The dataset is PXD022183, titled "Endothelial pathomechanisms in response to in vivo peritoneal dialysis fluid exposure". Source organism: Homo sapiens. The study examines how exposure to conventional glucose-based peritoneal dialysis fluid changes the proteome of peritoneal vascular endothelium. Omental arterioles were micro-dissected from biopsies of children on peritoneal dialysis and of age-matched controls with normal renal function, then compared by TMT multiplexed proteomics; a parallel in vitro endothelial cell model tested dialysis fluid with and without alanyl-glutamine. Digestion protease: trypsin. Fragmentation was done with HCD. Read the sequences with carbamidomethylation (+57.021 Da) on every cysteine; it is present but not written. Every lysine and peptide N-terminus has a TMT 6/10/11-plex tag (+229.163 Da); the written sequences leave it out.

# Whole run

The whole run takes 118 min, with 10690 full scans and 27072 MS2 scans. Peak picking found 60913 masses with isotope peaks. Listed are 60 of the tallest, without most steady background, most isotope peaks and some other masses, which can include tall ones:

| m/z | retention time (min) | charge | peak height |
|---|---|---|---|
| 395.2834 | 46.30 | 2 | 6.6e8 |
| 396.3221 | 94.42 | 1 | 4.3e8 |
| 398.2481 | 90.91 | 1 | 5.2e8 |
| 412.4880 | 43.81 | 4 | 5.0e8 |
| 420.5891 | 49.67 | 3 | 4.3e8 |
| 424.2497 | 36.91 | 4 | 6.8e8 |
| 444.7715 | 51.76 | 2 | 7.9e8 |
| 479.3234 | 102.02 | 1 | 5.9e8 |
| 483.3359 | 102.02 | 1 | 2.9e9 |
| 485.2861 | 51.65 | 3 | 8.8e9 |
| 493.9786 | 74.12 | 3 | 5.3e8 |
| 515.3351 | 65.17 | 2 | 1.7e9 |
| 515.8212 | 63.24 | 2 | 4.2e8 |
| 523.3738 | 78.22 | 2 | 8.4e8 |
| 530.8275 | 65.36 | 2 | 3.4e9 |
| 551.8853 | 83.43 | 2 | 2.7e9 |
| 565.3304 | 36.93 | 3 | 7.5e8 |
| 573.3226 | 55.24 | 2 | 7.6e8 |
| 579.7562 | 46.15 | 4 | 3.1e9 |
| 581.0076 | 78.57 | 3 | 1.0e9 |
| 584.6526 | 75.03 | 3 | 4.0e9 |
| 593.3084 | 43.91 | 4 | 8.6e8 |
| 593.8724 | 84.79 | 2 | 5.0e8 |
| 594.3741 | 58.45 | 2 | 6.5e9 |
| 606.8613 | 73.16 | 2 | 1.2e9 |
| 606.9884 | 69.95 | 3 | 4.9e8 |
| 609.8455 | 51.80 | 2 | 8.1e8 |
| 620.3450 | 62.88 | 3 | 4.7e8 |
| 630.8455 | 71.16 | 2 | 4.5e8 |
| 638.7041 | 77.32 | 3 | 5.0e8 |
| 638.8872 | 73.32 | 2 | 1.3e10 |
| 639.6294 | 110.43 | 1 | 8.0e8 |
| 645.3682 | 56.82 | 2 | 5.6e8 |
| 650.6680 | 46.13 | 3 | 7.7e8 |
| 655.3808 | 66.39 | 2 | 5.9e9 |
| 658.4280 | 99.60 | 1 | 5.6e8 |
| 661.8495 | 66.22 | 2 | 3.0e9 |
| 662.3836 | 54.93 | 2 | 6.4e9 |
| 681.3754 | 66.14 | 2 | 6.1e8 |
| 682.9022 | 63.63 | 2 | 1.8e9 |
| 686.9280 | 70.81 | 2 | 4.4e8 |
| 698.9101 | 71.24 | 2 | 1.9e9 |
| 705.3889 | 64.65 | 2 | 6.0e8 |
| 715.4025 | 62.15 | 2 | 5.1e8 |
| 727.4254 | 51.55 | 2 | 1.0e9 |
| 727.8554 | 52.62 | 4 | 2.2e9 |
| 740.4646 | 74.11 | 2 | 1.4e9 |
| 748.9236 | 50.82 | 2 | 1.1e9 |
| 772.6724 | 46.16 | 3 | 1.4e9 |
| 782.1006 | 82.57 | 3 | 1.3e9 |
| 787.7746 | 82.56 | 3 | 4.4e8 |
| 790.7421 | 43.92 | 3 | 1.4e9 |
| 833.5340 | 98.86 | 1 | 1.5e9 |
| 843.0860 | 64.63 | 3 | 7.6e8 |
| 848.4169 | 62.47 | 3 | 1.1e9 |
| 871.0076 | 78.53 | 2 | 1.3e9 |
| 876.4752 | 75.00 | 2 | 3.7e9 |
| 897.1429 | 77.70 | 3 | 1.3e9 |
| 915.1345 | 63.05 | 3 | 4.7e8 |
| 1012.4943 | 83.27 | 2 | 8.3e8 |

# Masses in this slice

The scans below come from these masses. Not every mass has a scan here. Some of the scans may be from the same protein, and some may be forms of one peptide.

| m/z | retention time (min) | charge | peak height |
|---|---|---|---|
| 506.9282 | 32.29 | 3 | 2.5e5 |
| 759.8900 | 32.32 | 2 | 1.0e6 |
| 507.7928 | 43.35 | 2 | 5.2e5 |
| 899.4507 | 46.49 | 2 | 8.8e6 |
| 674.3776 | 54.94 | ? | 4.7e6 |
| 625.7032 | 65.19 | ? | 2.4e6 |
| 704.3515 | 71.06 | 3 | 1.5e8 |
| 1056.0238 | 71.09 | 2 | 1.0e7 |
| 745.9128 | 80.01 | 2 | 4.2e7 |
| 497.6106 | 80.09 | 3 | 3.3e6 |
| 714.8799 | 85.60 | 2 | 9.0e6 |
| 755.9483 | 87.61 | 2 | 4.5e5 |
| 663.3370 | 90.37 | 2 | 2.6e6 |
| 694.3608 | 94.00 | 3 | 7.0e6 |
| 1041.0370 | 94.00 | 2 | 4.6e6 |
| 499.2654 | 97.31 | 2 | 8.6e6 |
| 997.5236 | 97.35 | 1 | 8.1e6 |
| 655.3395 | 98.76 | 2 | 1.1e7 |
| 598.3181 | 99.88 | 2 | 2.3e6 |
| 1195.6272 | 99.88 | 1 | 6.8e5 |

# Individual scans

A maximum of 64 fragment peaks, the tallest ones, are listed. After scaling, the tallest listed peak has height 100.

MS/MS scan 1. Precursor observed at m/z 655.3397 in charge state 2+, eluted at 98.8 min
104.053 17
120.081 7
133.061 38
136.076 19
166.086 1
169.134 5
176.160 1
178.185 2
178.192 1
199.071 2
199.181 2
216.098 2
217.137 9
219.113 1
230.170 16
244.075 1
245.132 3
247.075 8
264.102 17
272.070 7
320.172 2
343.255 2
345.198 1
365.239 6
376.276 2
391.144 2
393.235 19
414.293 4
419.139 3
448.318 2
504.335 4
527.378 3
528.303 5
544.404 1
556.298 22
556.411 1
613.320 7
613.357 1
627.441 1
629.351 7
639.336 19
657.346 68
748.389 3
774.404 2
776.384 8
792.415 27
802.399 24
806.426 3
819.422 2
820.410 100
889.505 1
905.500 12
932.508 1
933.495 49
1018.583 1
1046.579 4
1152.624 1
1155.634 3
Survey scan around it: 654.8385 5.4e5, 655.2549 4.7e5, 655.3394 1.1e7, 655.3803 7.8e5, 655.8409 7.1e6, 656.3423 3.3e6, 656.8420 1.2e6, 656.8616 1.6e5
Likeliest peptide: YYTYLIMN
Estimated probability: 0.99
Next best: none
From: Complement C3 (C3, P01024)
Annotated peaks: 104.05 = Imm-M, 133.06 = y(1)+, 136.08 = Imm-Y, 217.14 = int. IM-CO, 230.17 = whole tag, 245.13 = int. IM, 247.08 = y(2)-NH3+, 264.10 = y(2)+, 365.24 = a(1)+, 393.24 = b(1)+, 528.30 = a(2)+, 556.30 = b(2)+, 629.35 = a(3)+, 639.34 = b(3)-H2O+, 657.35 = b(3)+, 792.42 = a(4)+, 802.40 = b(4)-H2O+, 820.41 = b(4)+, 905.50 = a(5)+, 933.50 = b(5)+, 1018.58 = a(6)+, 1046.58 = b(6)+

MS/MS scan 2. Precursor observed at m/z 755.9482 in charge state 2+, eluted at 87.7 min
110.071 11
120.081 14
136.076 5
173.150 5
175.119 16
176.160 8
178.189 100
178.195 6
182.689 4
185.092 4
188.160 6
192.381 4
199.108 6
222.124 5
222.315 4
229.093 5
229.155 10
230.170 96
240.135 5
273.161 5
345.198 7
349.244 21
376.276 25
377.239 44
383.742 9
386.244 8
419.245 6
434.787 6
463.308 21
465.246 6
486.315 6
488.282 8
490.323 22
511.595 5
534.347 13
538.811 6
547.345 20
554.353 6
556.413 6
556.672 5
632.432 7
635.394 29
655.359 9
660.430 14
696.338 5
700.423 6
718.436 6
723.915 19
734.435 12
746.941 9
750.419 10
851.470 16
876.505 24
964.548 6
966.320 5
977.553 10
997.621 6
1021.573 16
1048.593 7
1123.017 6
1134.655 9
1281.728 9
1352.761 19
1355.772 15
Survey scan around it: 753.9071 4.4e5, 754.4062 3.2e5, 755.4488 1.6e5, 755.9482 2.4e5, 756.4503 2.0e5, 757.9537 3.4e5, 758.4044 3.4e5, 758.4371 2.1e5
Likeliest peptide: FLGLTDTASK
Estimated probability: 0.99
Next best: none
From: Ras-related protein Rab-20 (RAB20, Q9NX57)
Annotated peaks: 120.08 = Imm-F, 230.17 = whole tag, 349.24 = a(1)+, 376.28 = y(1)+, 377.24 = b(1)+, 463.31 = y(2)+, 490.32 = b(2)+, 534.35 = y(3)+, 547.35 = b(3)+, 632.43 = a(4)+, 635.39 = y(4)+, 660.43 = b(4)+, 746.94 = parent-H2O++, 750.42 = y(5)+, 851.47 = y(6)+, 876.51 = b(6)+, 964.55 = y(7)+, 977.55 = b(7)+, 1021.57 = y(8)+, 1048.59 = b(8)+, 1134.66 = y(9)+

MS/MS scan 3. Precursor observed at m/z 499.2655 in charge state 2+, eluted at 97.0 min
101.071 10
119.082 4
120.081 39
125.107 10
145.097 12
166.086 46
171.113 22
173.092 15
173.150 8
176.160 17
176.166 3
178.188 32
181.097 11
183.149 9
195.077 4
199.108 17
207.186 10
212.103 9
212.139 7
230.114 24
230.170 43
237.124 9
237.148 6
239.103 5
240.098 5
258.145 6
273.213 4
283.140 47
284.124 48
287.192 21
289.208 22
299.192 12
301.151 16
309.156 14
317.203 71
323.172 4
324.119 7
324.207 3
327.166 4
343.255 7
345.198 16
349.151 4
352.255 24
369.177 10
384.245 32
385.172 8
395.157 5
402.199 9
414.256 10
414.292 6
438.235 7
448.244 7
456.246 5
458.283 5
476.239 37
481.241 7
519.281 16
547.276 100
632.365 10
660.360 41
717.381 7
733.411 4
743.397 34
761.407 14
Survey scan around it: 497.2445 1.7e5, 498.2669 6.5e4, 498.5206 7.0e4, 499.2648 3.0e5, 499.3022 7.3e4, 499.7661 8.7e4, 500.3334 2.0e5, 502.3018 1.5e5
Likeliest peptide: DMALTAF
Estimated probability: 0.98
Next best: none
From: Complement C3 (C3, P01024)
Annotated peaks: 120.08 = Imm-F, 166.09 = y(1)+, 230.17 = whole tag, 237.12 = y(2)+, 317.20 = a(1)+, 345.20 = b(1)+, 448.24 = a(2)+, 476.24 = b(2)+, 519.28 = a(3)+, 547.28 = b(3)+, 632.37 = a(4)+, 660.36 = b(4)+, 733.41 = a(5)+, 743.40 = b(5)-H2O+, 761.41 = b(5)+

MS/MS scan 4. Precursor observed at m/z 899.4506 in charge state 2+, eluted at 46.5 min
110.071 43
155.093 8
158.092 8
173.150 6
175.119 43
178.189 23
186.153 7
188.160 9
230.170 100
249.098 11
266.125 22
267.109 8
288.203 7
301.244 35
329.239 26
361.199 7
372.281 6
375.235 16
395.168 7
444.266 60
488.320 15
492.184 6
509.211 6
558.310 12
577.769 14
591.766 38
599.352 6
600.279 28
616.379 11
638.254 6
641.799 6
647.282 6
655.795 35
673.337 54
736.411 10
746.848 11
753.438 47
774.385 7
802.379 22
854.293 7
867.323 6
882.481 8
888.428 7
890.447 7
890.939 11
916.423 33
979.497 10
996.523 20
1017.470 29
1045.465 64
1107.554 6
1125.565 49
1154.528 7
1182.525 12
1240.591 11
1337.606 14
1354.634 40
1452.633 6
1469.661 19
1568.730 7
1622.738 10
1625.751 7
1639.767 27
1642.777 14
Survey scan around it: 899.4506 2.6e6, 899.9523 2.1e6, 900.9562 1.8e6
Likeliest peptide: VDNDENEHQLSLR
Estimated probability: 0.99
Next best: none
From: Nucleophosmin (NPM1, P06748)
Annotated peaks: 110.07 = Imm-H, 158.09 = y(1)-NH3+, 175.12 = y(1)+, 230.17 = whole tag, 249.10 = int. EH-H2O, 266.13 = int. HQ, 267.11 = int. EH, 288.20 = y(2)+, 301.24 = a(1)+, 329.24 = b(1)+, 375.24 = y(3)+, 395.17 = int. EHQ, 444.27 = b(2)+, 488.32 = y(4)+, 509.21 = int. NEHQ, 558.31 = b(3)+, 591.77 = b(8)++, 599.35 = y(5)-NH3+, 616.38 = y(5)+, 647.28 = b(9)-NH3++, 655.80 = b(9)++, 673.34 = b(4)+, 736.41 = y(6)-NH3+, 746.85 = b(11)-H2O++, 753.44 = y(6)+, 774.39 = a(5)+, 802.38 = b(5)+, 882.48 = y(7)+, 888.43 = a(6)+, 890.45 = parent-H2O++, 890.94 = parent-NH3++, 916.42 = b(6)+, 979.50 = y(8)-NH3+, 996.52 = y(8)+, 1017.47 = a(7)+, 1045.47 = b(7)+, 1107.55 = y(9)-H2O+, 1125.57 = y(9)+, 1154.53 = a(8)+, 1182.53 = b(8)+, 1240.59 = y(10)+, 1337.61 = y(11)-NH3+, 1354.63 = y(11)+, 1452.63 = y(12)-NH3+, 1469.66 = y(12)+

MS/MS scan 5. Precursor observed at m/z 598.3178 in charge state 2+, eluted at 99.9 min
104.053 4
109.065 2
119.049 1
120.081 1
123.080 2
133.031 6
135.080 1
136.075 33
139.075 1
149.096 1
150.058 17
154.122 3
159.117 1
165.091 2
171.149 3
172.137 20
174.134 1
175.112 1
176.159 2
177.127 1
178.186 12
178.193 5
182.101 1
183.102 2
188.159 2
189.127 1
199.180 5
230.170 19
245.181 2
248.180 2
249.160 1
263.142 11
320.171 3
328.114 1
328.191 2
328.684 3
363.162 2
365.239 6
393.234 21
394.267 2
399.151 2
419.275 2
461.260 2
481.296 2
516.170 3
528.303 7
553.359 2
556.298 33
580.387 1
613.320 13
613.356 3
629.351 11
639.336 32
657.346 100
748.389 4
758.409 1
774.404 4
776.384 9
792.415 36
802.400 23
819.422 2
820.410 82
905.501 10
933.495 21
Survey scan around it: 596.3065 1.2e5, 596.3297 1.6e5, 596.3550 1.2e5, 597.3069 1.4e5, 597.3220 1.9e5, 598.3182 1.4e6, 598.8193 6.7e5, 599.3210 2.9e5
Relative to scan 1, the neutral mass is about 114.04 Da lighter. Recurring here: that scan's b(1)+, b(2)+, b(3)+, b(4)+ and b(5)+. Moved by the same mass: that scan's y(2)+ to 150.06 (y(1)+ here).
Likeliest peptide: YYTYLIM
Estimated probability: 0.98
Next best: none
From: Complement C3 (C3, P01024)
Annotated peaks: 104.05 = Imm-M, 136.08 = Imm-Y, 150.06 = y(1)+, 230.17 = whole tag, 263.14 = y(2)+, 365.24 = a(1)+, 393.23 = b(1)+, 528.30 = a(2)+, 556.30 = b(2)+, 629.35 = a(3)+, 639.34 = b(3)-H2O+, 657.35 = b(3)+, 792.42 = a(4)+, 802.40 = b(4)-H2O+, 820.41 = b(4)+, 905.50 = a(5)+, 933.50 = b(5)+

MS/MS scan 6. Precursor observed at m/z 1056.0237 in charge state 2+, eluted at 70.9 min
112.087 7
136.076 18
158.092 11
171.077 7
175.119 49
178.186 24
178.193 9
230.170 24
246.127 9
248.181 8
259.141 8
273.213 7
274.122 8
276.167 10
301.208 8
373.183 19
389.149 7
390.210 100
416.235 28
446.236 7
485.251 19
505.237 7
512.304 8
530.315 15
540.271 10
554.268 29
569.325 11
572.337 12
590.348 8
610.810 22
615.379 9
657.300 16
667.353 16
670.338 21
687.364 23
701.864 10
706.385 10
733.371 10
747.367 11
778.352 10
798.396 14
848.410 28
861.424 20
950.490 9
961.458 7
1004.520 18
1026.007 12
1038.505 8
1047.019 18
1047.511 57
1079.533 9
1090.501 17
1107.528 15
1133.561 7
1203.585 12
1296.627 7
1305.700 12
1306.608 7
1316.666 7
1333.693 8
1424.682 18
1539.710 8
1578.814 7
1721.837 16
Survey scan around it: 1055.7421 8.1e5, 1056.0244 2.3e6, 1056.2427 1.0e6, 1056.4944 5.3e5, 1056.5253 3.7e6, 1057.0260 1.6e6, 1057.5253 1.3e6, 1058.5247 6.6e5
Likeliest peptide: ADRDQYELLCLDNTR
Estimated probability: 0.99
Next best: none
From: Serotransferrin (TF, P02787)
Annotated peaks: 112.09 = Imm-R-NH3, 136.08 = Imm-Y, 158.09 = y(1)-NH3+, 175.12 = y(1)+, 230.17 = whole tag, 246.13 = int. LC-CO, 259.14 = y(2)-NH3+, 273.21 = a(1)+, 274.12 = int. LC, 276.17 = y(2)+, 301.21 = b(1)+, 373.18 = y(3)-NH3+, 389.15 = int. CLD, 390.21 = y(3)+, 416.24 = b(2)+, 505.24 = y(4)+, 554.27 = b(7)++, 572.34 = b(3)+, 610.81 = b(8)++, 667.35 = b(9)++, 670.34 = b(4)-NH3+, 687.36 = b(4)+, 747.37 = b(10)++, 778.35 = y(6)+, 798.40 = b(5)-NH3+, 848.41 = y(13)++, 861.42 = b(12)++, 961.46 = b(6)-NH3+, 1004.52 = y(8)+, 1047.02 = parent-H2O++, 1047.51 = parent-NH3++, 1079.53 = a(7)+, 1090.50 = b(7)-NH3+, 1107.53 = b(7)+, 1133.56 = y(9)+, 1203.59 = b(8)-NH3+, 1296.63 = y(10)+, 1305.70 = a(9)+, 1316.67 = b(9)-NH3+, 1333.69 = b(9)+, 1424.68 = y(11)+, 1539.71 = y(12)+, 1721.84 = b(12)+

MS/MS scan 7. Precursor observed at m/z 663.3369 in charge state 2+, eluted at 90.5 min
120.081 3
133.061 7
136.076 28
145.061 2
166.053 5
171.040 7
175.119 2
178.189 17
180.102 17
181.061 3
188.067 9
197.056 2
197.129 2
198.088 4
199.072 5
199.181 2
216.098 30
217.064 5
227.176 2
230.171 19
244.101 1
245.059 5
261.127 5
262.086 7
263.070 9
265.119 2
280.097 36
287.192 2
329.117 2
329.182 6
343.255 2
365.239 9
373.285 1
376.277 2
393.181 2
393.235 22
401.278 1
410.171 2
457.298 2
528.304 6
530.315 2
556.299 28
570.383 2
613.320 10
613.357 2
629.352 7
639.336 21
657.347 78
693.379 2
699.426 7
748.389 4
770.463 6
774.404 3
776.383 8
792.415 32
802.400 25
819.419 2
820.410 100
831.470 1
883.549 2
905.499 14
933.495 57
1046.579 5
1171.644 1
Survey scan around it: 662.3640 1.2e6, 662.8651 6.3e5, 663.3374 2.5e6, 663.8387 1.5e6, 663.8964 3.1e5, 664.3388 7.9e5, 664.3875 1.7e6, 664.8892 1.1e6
Relative to scan 1, the neutral mass is about 15.99 Da heavier. Recurring here: scan 1's b(1)+, b(2)+, b(3)+, b(4)+, b(5)+, b(6)+ and y(1)+. Shifted by that mass: scan 1's y(2)+ to 280.10.
Likeliest peptide: YYTYLIM[+15.9949]N
Estimated probability: 0.99
Next best: none
From: Complement C3 (C3, P01024)
Annotated peaks: 133.06 = y(1)+, 136.08 = Imm-Y, 199.18 = int. LI-CO, 216.10 = y(2)-CH4SO+, 227.18 = int. LI, 230.17 = whole tag, 261.13 = int. IM[+15.9949], 262.09 = y(2)-H2O+, 263.07 = y(2)-NH3+, 265.12 = int. YT, 280.10 = y(2)+, 329.18 = y(3)-CH4SO+, 365.24 = a(1)+, 393.18 = y(3)+, 393.24 = b(1)+, 528.30 = a(2)+, 556.30 = b(2)+, 629.35 = a(3)+, 639.34 = b(3)-H2O+, 657.35 = b(3)+, 792.42 = a(4)+, 802.40 = b(4)-H2O+, 820.41 = b(4)+, 905.50 = a(5)+, 933.50 = b(5)+, 1046.58 = b(6)+

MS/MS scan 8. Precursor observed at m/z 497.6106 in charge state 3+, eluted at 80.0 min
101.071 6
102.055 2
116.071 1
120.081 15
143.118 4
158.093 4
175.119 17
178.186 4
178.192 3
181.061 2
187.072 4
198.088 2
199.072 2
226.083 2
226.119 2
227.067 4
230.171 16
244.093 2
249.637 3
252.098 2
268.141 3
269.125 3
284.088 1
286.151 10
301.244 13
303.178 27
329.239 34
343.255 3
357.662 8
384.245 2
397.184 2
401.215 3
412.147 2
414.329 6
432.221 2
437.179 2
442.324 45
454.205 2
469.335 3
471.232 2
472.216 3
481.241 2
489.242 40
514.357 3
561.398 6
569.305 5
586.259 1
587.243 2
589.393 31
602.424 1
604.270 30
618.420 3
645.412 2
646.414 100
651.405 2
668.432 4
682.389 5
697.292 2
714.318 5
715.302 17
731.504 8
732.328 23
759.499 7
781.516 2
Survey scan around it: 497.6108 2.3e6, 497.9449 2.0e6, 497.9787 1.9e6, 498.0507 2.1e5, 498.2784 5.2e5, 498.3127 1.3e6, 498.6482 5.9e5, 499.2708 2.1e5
Likeliest peptide: VIFGIQDGEQR
Estimated probability: 0.99
Next best: none
From: Complement C3 (C3, P01024)
Annotated peaks: 101.07 = Imm-Q, 102.06 = Imm-E, 120.08 = Imm-F, 158.09 = y(1)-NH3+, 175.12 = y(1)+, 187.07 = int. GE, 230.17 = whole tag, 244.09 = int. QD, 286.15 = y(2)-NH3+, 301.24 = a(1)+, 303.18 = y(2)+, 329.24 = b(1)+, 357.66 = y(6)-H2O++, 414.33 = a(2)+, 432.22 = y(3)+, 442.32 = b(2)+, 471.23 = y(4)-H2O+, 472.22 = y(4)-NH3+, 489.24 = y(4)+, 561.40 = a(3)+, 586.26 = y(5)-H2O+, 587.24 = y(5)-NH3+, 589.39 = b(3)+, 604.27 = y(5)+, 618.42 = a(4)+, 646.41 = b(4)+, 714.32 = y(6)-H2O+, 715.30 = y(6)-NH3+, 731.50 = a(5)+, 732.33 = y(6)+, 759.50 = b(5)+

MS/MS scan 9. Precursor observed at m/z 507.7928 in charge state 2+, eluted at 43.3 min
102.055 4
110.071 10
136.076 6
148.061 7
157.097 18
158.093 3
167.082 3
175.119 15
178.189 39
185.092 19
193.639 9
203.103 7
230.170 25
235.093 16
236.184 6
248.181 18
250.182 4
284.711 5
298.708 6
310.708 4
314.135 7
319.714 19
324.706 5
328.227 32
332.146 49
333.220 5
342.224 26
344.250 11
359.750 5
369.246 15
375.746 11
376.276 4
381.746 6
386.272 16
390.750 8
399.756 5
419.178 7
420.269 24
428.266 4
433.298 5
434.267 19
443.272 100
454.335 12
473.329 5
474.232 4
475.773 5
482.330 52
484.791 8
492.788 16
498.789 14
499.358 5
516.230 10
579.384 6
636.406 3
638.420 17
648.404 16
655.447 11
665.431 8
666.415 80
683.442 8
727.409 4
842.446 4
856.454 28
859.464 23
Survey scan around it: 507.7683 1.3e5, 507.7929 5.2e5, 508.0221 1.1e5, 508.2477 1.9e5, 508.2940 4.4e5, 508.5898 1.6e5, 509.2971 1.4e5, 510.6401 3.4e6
Likeliest peptide: RLPSPSE
Estimated probability: 0.99
Next best: none
From: Iron-sulfur cluster transfer protein NUBPL (NUBPL, Q8TB37) (or a close relative)
Annotated peaks: 102.06 = Imm-E, 148.06 = y(1)+, 230.17 = whole tag, 235.09 = y(2)+, 314.14 = y(3)-H2O+, 332.15 = y(3)+, 333.22 = b(4)-H2O++, 342.22 = b(4)++, 381.75 = b(5)-H2O++, 386.27 = b(1)+, 390.75 = b(5)++, 419.18 = y(4)+, 434.27 = b(6)++, 482.33 = b(2)-NH3+, 498.79 = parent-H2O++, 499.36 = b(2)+, 516.23 = y(5)+, 579.38 = b(3)-NH3+, 655.45 = a(4)+, 665.43 = b(4)-H2O+, 666.42 = b(4)-NH3+, 683.44 = b(4)+

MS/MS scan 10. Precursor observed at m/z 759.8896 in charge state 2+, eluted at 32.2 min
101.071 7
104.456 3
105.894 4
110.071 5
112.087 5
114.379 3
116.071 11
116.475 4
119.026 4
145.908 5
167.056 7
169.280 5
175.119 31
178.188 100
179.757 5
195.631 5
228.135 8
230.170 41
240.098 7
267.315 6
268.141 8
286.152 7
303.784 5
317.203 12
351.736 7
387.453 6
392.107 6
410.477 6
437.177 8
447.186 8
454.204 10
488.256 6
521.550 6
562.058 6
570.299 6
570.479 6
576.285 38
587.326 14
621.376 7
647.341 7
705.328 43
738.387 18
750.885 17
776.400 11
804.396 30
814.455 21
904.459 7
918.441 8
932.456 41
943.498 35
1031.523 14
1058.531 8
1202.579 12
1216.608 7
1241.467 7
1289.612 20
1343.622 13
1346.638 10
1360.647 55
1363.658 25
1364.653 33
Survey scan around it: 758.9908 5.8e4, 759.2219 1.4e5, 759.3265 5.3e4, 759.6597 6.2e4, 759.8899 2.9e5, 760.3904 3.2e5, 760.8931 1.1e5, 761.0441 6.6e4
Likeliest peptide: SGSDEVQVGQQR
Estimated probability: 0.99
Next best: none
From: Complement C3 (C3, P01024)
Annotated peaks: 101.07 = Imm-Q, 112.09 = Imm-R-NH3, 175.12 = y(1)+, 230.17 = whole tag, 286.15 = y(2)-NH3+, 317.20 = b(1)+, 488.26 = y(4)+, 570.30 = y(5)-NH3+, 576.29 = b(4)+, 587.33 = y(5)+, 705.33 = b(5)+, 750.89 = parent-H2O++, 776.40 = a(6)+, 804.40 = b(6)+, 814.46 = y(7)+, 904.46 = a(7)+, 932.46 = b(7)+, 943.50 = y(8)+, 1031.52 = b(8)+, 1058.53 = y(9)+, 1202.58 = y(11)+, 1216.61 = b(10)+

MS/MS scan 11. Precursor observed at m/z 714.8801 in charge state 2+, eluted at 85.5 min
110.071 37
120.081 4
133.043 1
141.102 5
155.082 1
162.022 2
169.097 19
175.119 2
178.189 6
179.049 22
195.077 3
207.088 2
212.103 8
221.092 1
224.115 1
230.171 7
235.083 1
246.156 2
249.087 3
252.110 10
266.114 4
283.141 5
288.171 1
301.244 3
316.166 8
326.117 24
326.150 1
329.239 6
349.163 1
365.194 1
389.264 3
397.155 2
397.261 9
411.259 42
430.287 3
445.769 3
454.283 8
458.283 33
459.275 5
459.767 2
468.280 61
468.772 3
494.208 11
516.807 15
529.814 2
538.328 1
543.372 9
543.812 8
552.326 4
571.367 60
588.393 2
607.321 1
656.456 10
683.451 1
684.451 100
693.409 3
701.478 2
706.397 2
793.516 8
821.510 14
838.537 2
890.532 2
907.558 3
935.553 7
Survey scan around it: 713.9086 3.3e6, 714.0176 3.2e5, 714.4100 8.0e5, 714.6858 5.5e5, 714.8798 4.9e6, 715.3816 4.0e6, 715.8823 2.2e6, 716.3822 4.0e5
Likeliest peptide: VELLHNPAFC
Estimated probability: 0.99
Next best: none
From: Complement C3 (C3, P01024)
Annotated peaks: 110.07 = Imm-H, 120.08 = Imm-F, 133.04 = Imm-C(cam), 141.10 = int. PA-CO, 169.10 = int. PA, 179.05 = y(1)+, 212.10 = int. NP, 224.12 = int. HN-CO, 230.17 = whole tag, 252.11 = int. HN, 283.14 = int. NPA, 301.24 = a(1)+, 316.17 = int. PAF, 326.12 = y(2)+, 329.24 = b(1)+, 349.16 = int. HNP, 365.19 = int. LHN, 397.16 = y(3)+, 411.26 = b(5)++, 430.29 = a(2)+, 458.28 = b(2)+, 459.28 = b(6)-H2O++, 459.77 = b(6)-NH3++, 468.28 = b(6)++, 494.21 = y(4)+, 516.81 = b(7)++, 543.37 = a(3)+, 543.81 = b(8)-NH3++, 552.33 = b(8)++, 571.37 = b(3)+, 656.46 = a(4)+, 684.45 = b(4)+, 793.52 = a(5)+, 821.51 = b(5)+, 907.56 = a(6)+, 935.55 = b(6)+

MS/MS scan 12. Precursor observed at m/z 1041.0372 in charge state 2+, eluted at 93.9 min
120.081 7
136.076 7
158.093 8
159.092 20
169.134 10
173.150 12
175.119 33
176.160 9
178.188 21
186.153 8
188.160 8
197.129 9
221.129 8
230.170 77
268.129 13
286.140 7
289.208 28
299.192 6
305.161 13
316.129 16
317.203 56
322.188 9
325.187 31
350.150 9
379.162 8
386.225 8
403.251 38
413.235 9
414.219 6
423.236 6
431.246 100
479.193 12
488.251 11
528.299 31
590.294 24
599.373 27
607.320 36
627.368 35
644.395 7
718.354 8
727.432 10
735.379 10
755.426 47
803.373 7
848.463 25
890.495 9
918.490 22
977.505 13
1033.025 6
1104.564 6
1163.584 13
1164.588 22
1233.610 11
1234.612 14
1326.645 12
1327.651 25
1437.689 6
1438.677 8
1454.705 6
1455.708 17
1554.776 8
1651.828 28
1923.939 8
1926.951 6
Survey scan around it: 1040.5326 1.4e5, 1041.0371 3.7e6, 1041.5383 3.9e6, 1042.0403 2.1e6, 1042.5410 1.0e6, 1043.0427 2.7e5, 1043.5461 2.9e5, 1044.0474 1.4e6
Likeliest peptide: SNPVQYWEIQPSTFR
Estimated probability: 0.99
Next best: none
From: Decorin (DCN, P07585)
Annotated peaks: 120.08 = Imm-F, 136.08 = Imm-Y, 158.09 = y(1)-NH3+, 159.09 = Imm-W, 169.13 = int. PV-CO, 175.12 = y(1)+, 197.13 = int. PV, 230.17 = whole tag, 268.13 = int. PST-H2O, 286.14 = int. PST, 289.21 = a(1)+, 305.16 = y(2)-NH3+, 316.13 = int. WE, 317.20 = b(1)+, 322.19 = y(2)+, 325.19 = int. PVQ, 350.15 = int. YW, 403.25 = a(2)+, 413.24 = b(2)-H2O+, 414.22 = b(2)-NH3+, 423.24 = y(3)+, 431.25 = b(2)+, 479.19 = int. YWE, 488.25 = int. PVQY, 528.30 = b(3)+, 590.29 = y(5)-NH3+, 599.37 = a(4)+, 607.32 = y(5)+, 627.37 = b(4)+, 718.35 = y(6)-NH3+, 727.43 = a(5)+, 735.38 = y(6)+, 755.43 = b(5)+, 803.37 = int. PVQYWE, 848.46 = y(7)+, 890.50 = a(6)+, 918.49 = b(6)+, 977.51 = y(8)+, 1104.56 = b(7)+, 1163.58 = y(9)+, 1233.61 = b(8)+, 1234.61 = b(8)+ isotope, 1326.65 = y(10)+, 1437.69 = y(11)-NH3+, 1454.71 = y(11)+, 1554.78 = b(11)-NH3+

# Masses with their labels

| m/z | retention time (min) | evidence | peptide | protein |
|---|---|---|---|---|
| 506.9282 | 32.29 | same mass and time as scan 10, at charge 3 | SGSDEVQVGQQR | C3 |
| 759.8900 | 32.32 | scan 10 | SGSDEVQVGQQR | C3 |
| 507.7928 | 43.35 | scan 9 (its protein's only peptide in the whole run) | RLPSPSE | NUBPL (or a close relative) (rests on one peptide) |
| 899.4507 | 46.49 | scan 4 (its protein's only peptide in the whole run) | VDNDENEHQLSLR | NPM1 (rests on one peptide) |
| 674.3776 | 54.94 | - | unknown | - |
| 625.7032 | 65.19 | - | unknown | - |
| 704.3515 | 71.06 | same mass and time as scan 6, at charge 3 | ADRDQYELLCLDNTR | TF |
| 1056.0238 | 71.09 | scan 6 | ADRDQYELLCLDNTR | TF |
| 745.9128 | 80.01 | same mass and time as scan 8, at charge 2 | VIFGIQDGEQR | C3 |
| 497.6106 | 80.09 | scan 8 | VIFGIQDGEQR | C3 |
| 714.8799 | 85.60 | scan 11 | VELLHNPAFC | C3 |
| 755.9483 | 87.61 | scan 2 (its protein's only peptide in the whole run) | FLGLTDTASK | RAB20 (rests on one peptide) |
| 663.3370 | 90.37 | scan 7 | YYTYLIM[+15.9949]N | C3 |
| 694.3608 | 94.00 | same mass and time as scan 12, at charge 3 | SNPVQYWEIQPSTFR | DCN |
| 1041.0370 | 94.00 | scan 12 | SNPVQYWEIQPSTFR | DCN |
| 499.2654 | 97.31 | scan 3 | DMALTAF | C3 |
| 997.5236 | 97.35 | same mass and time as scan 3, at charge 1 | DMALTAF | C3 |
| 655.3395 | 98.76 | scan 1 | YYTYLIMN | C3 |
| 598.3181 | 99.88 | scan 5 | YYTYLIM | C3 |
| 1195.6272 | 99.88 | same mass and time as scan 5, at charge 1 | YYTYLIM | C3 |

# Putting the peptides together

- Scans 1, 3, 5, 7, 8, 10 and 11: 6 peptides of Complement C3 (C3, P01024). These scans cover residues 271-281, 489-496, 864-873, 1140-1146 and 1571-1582 of its 1663 residues.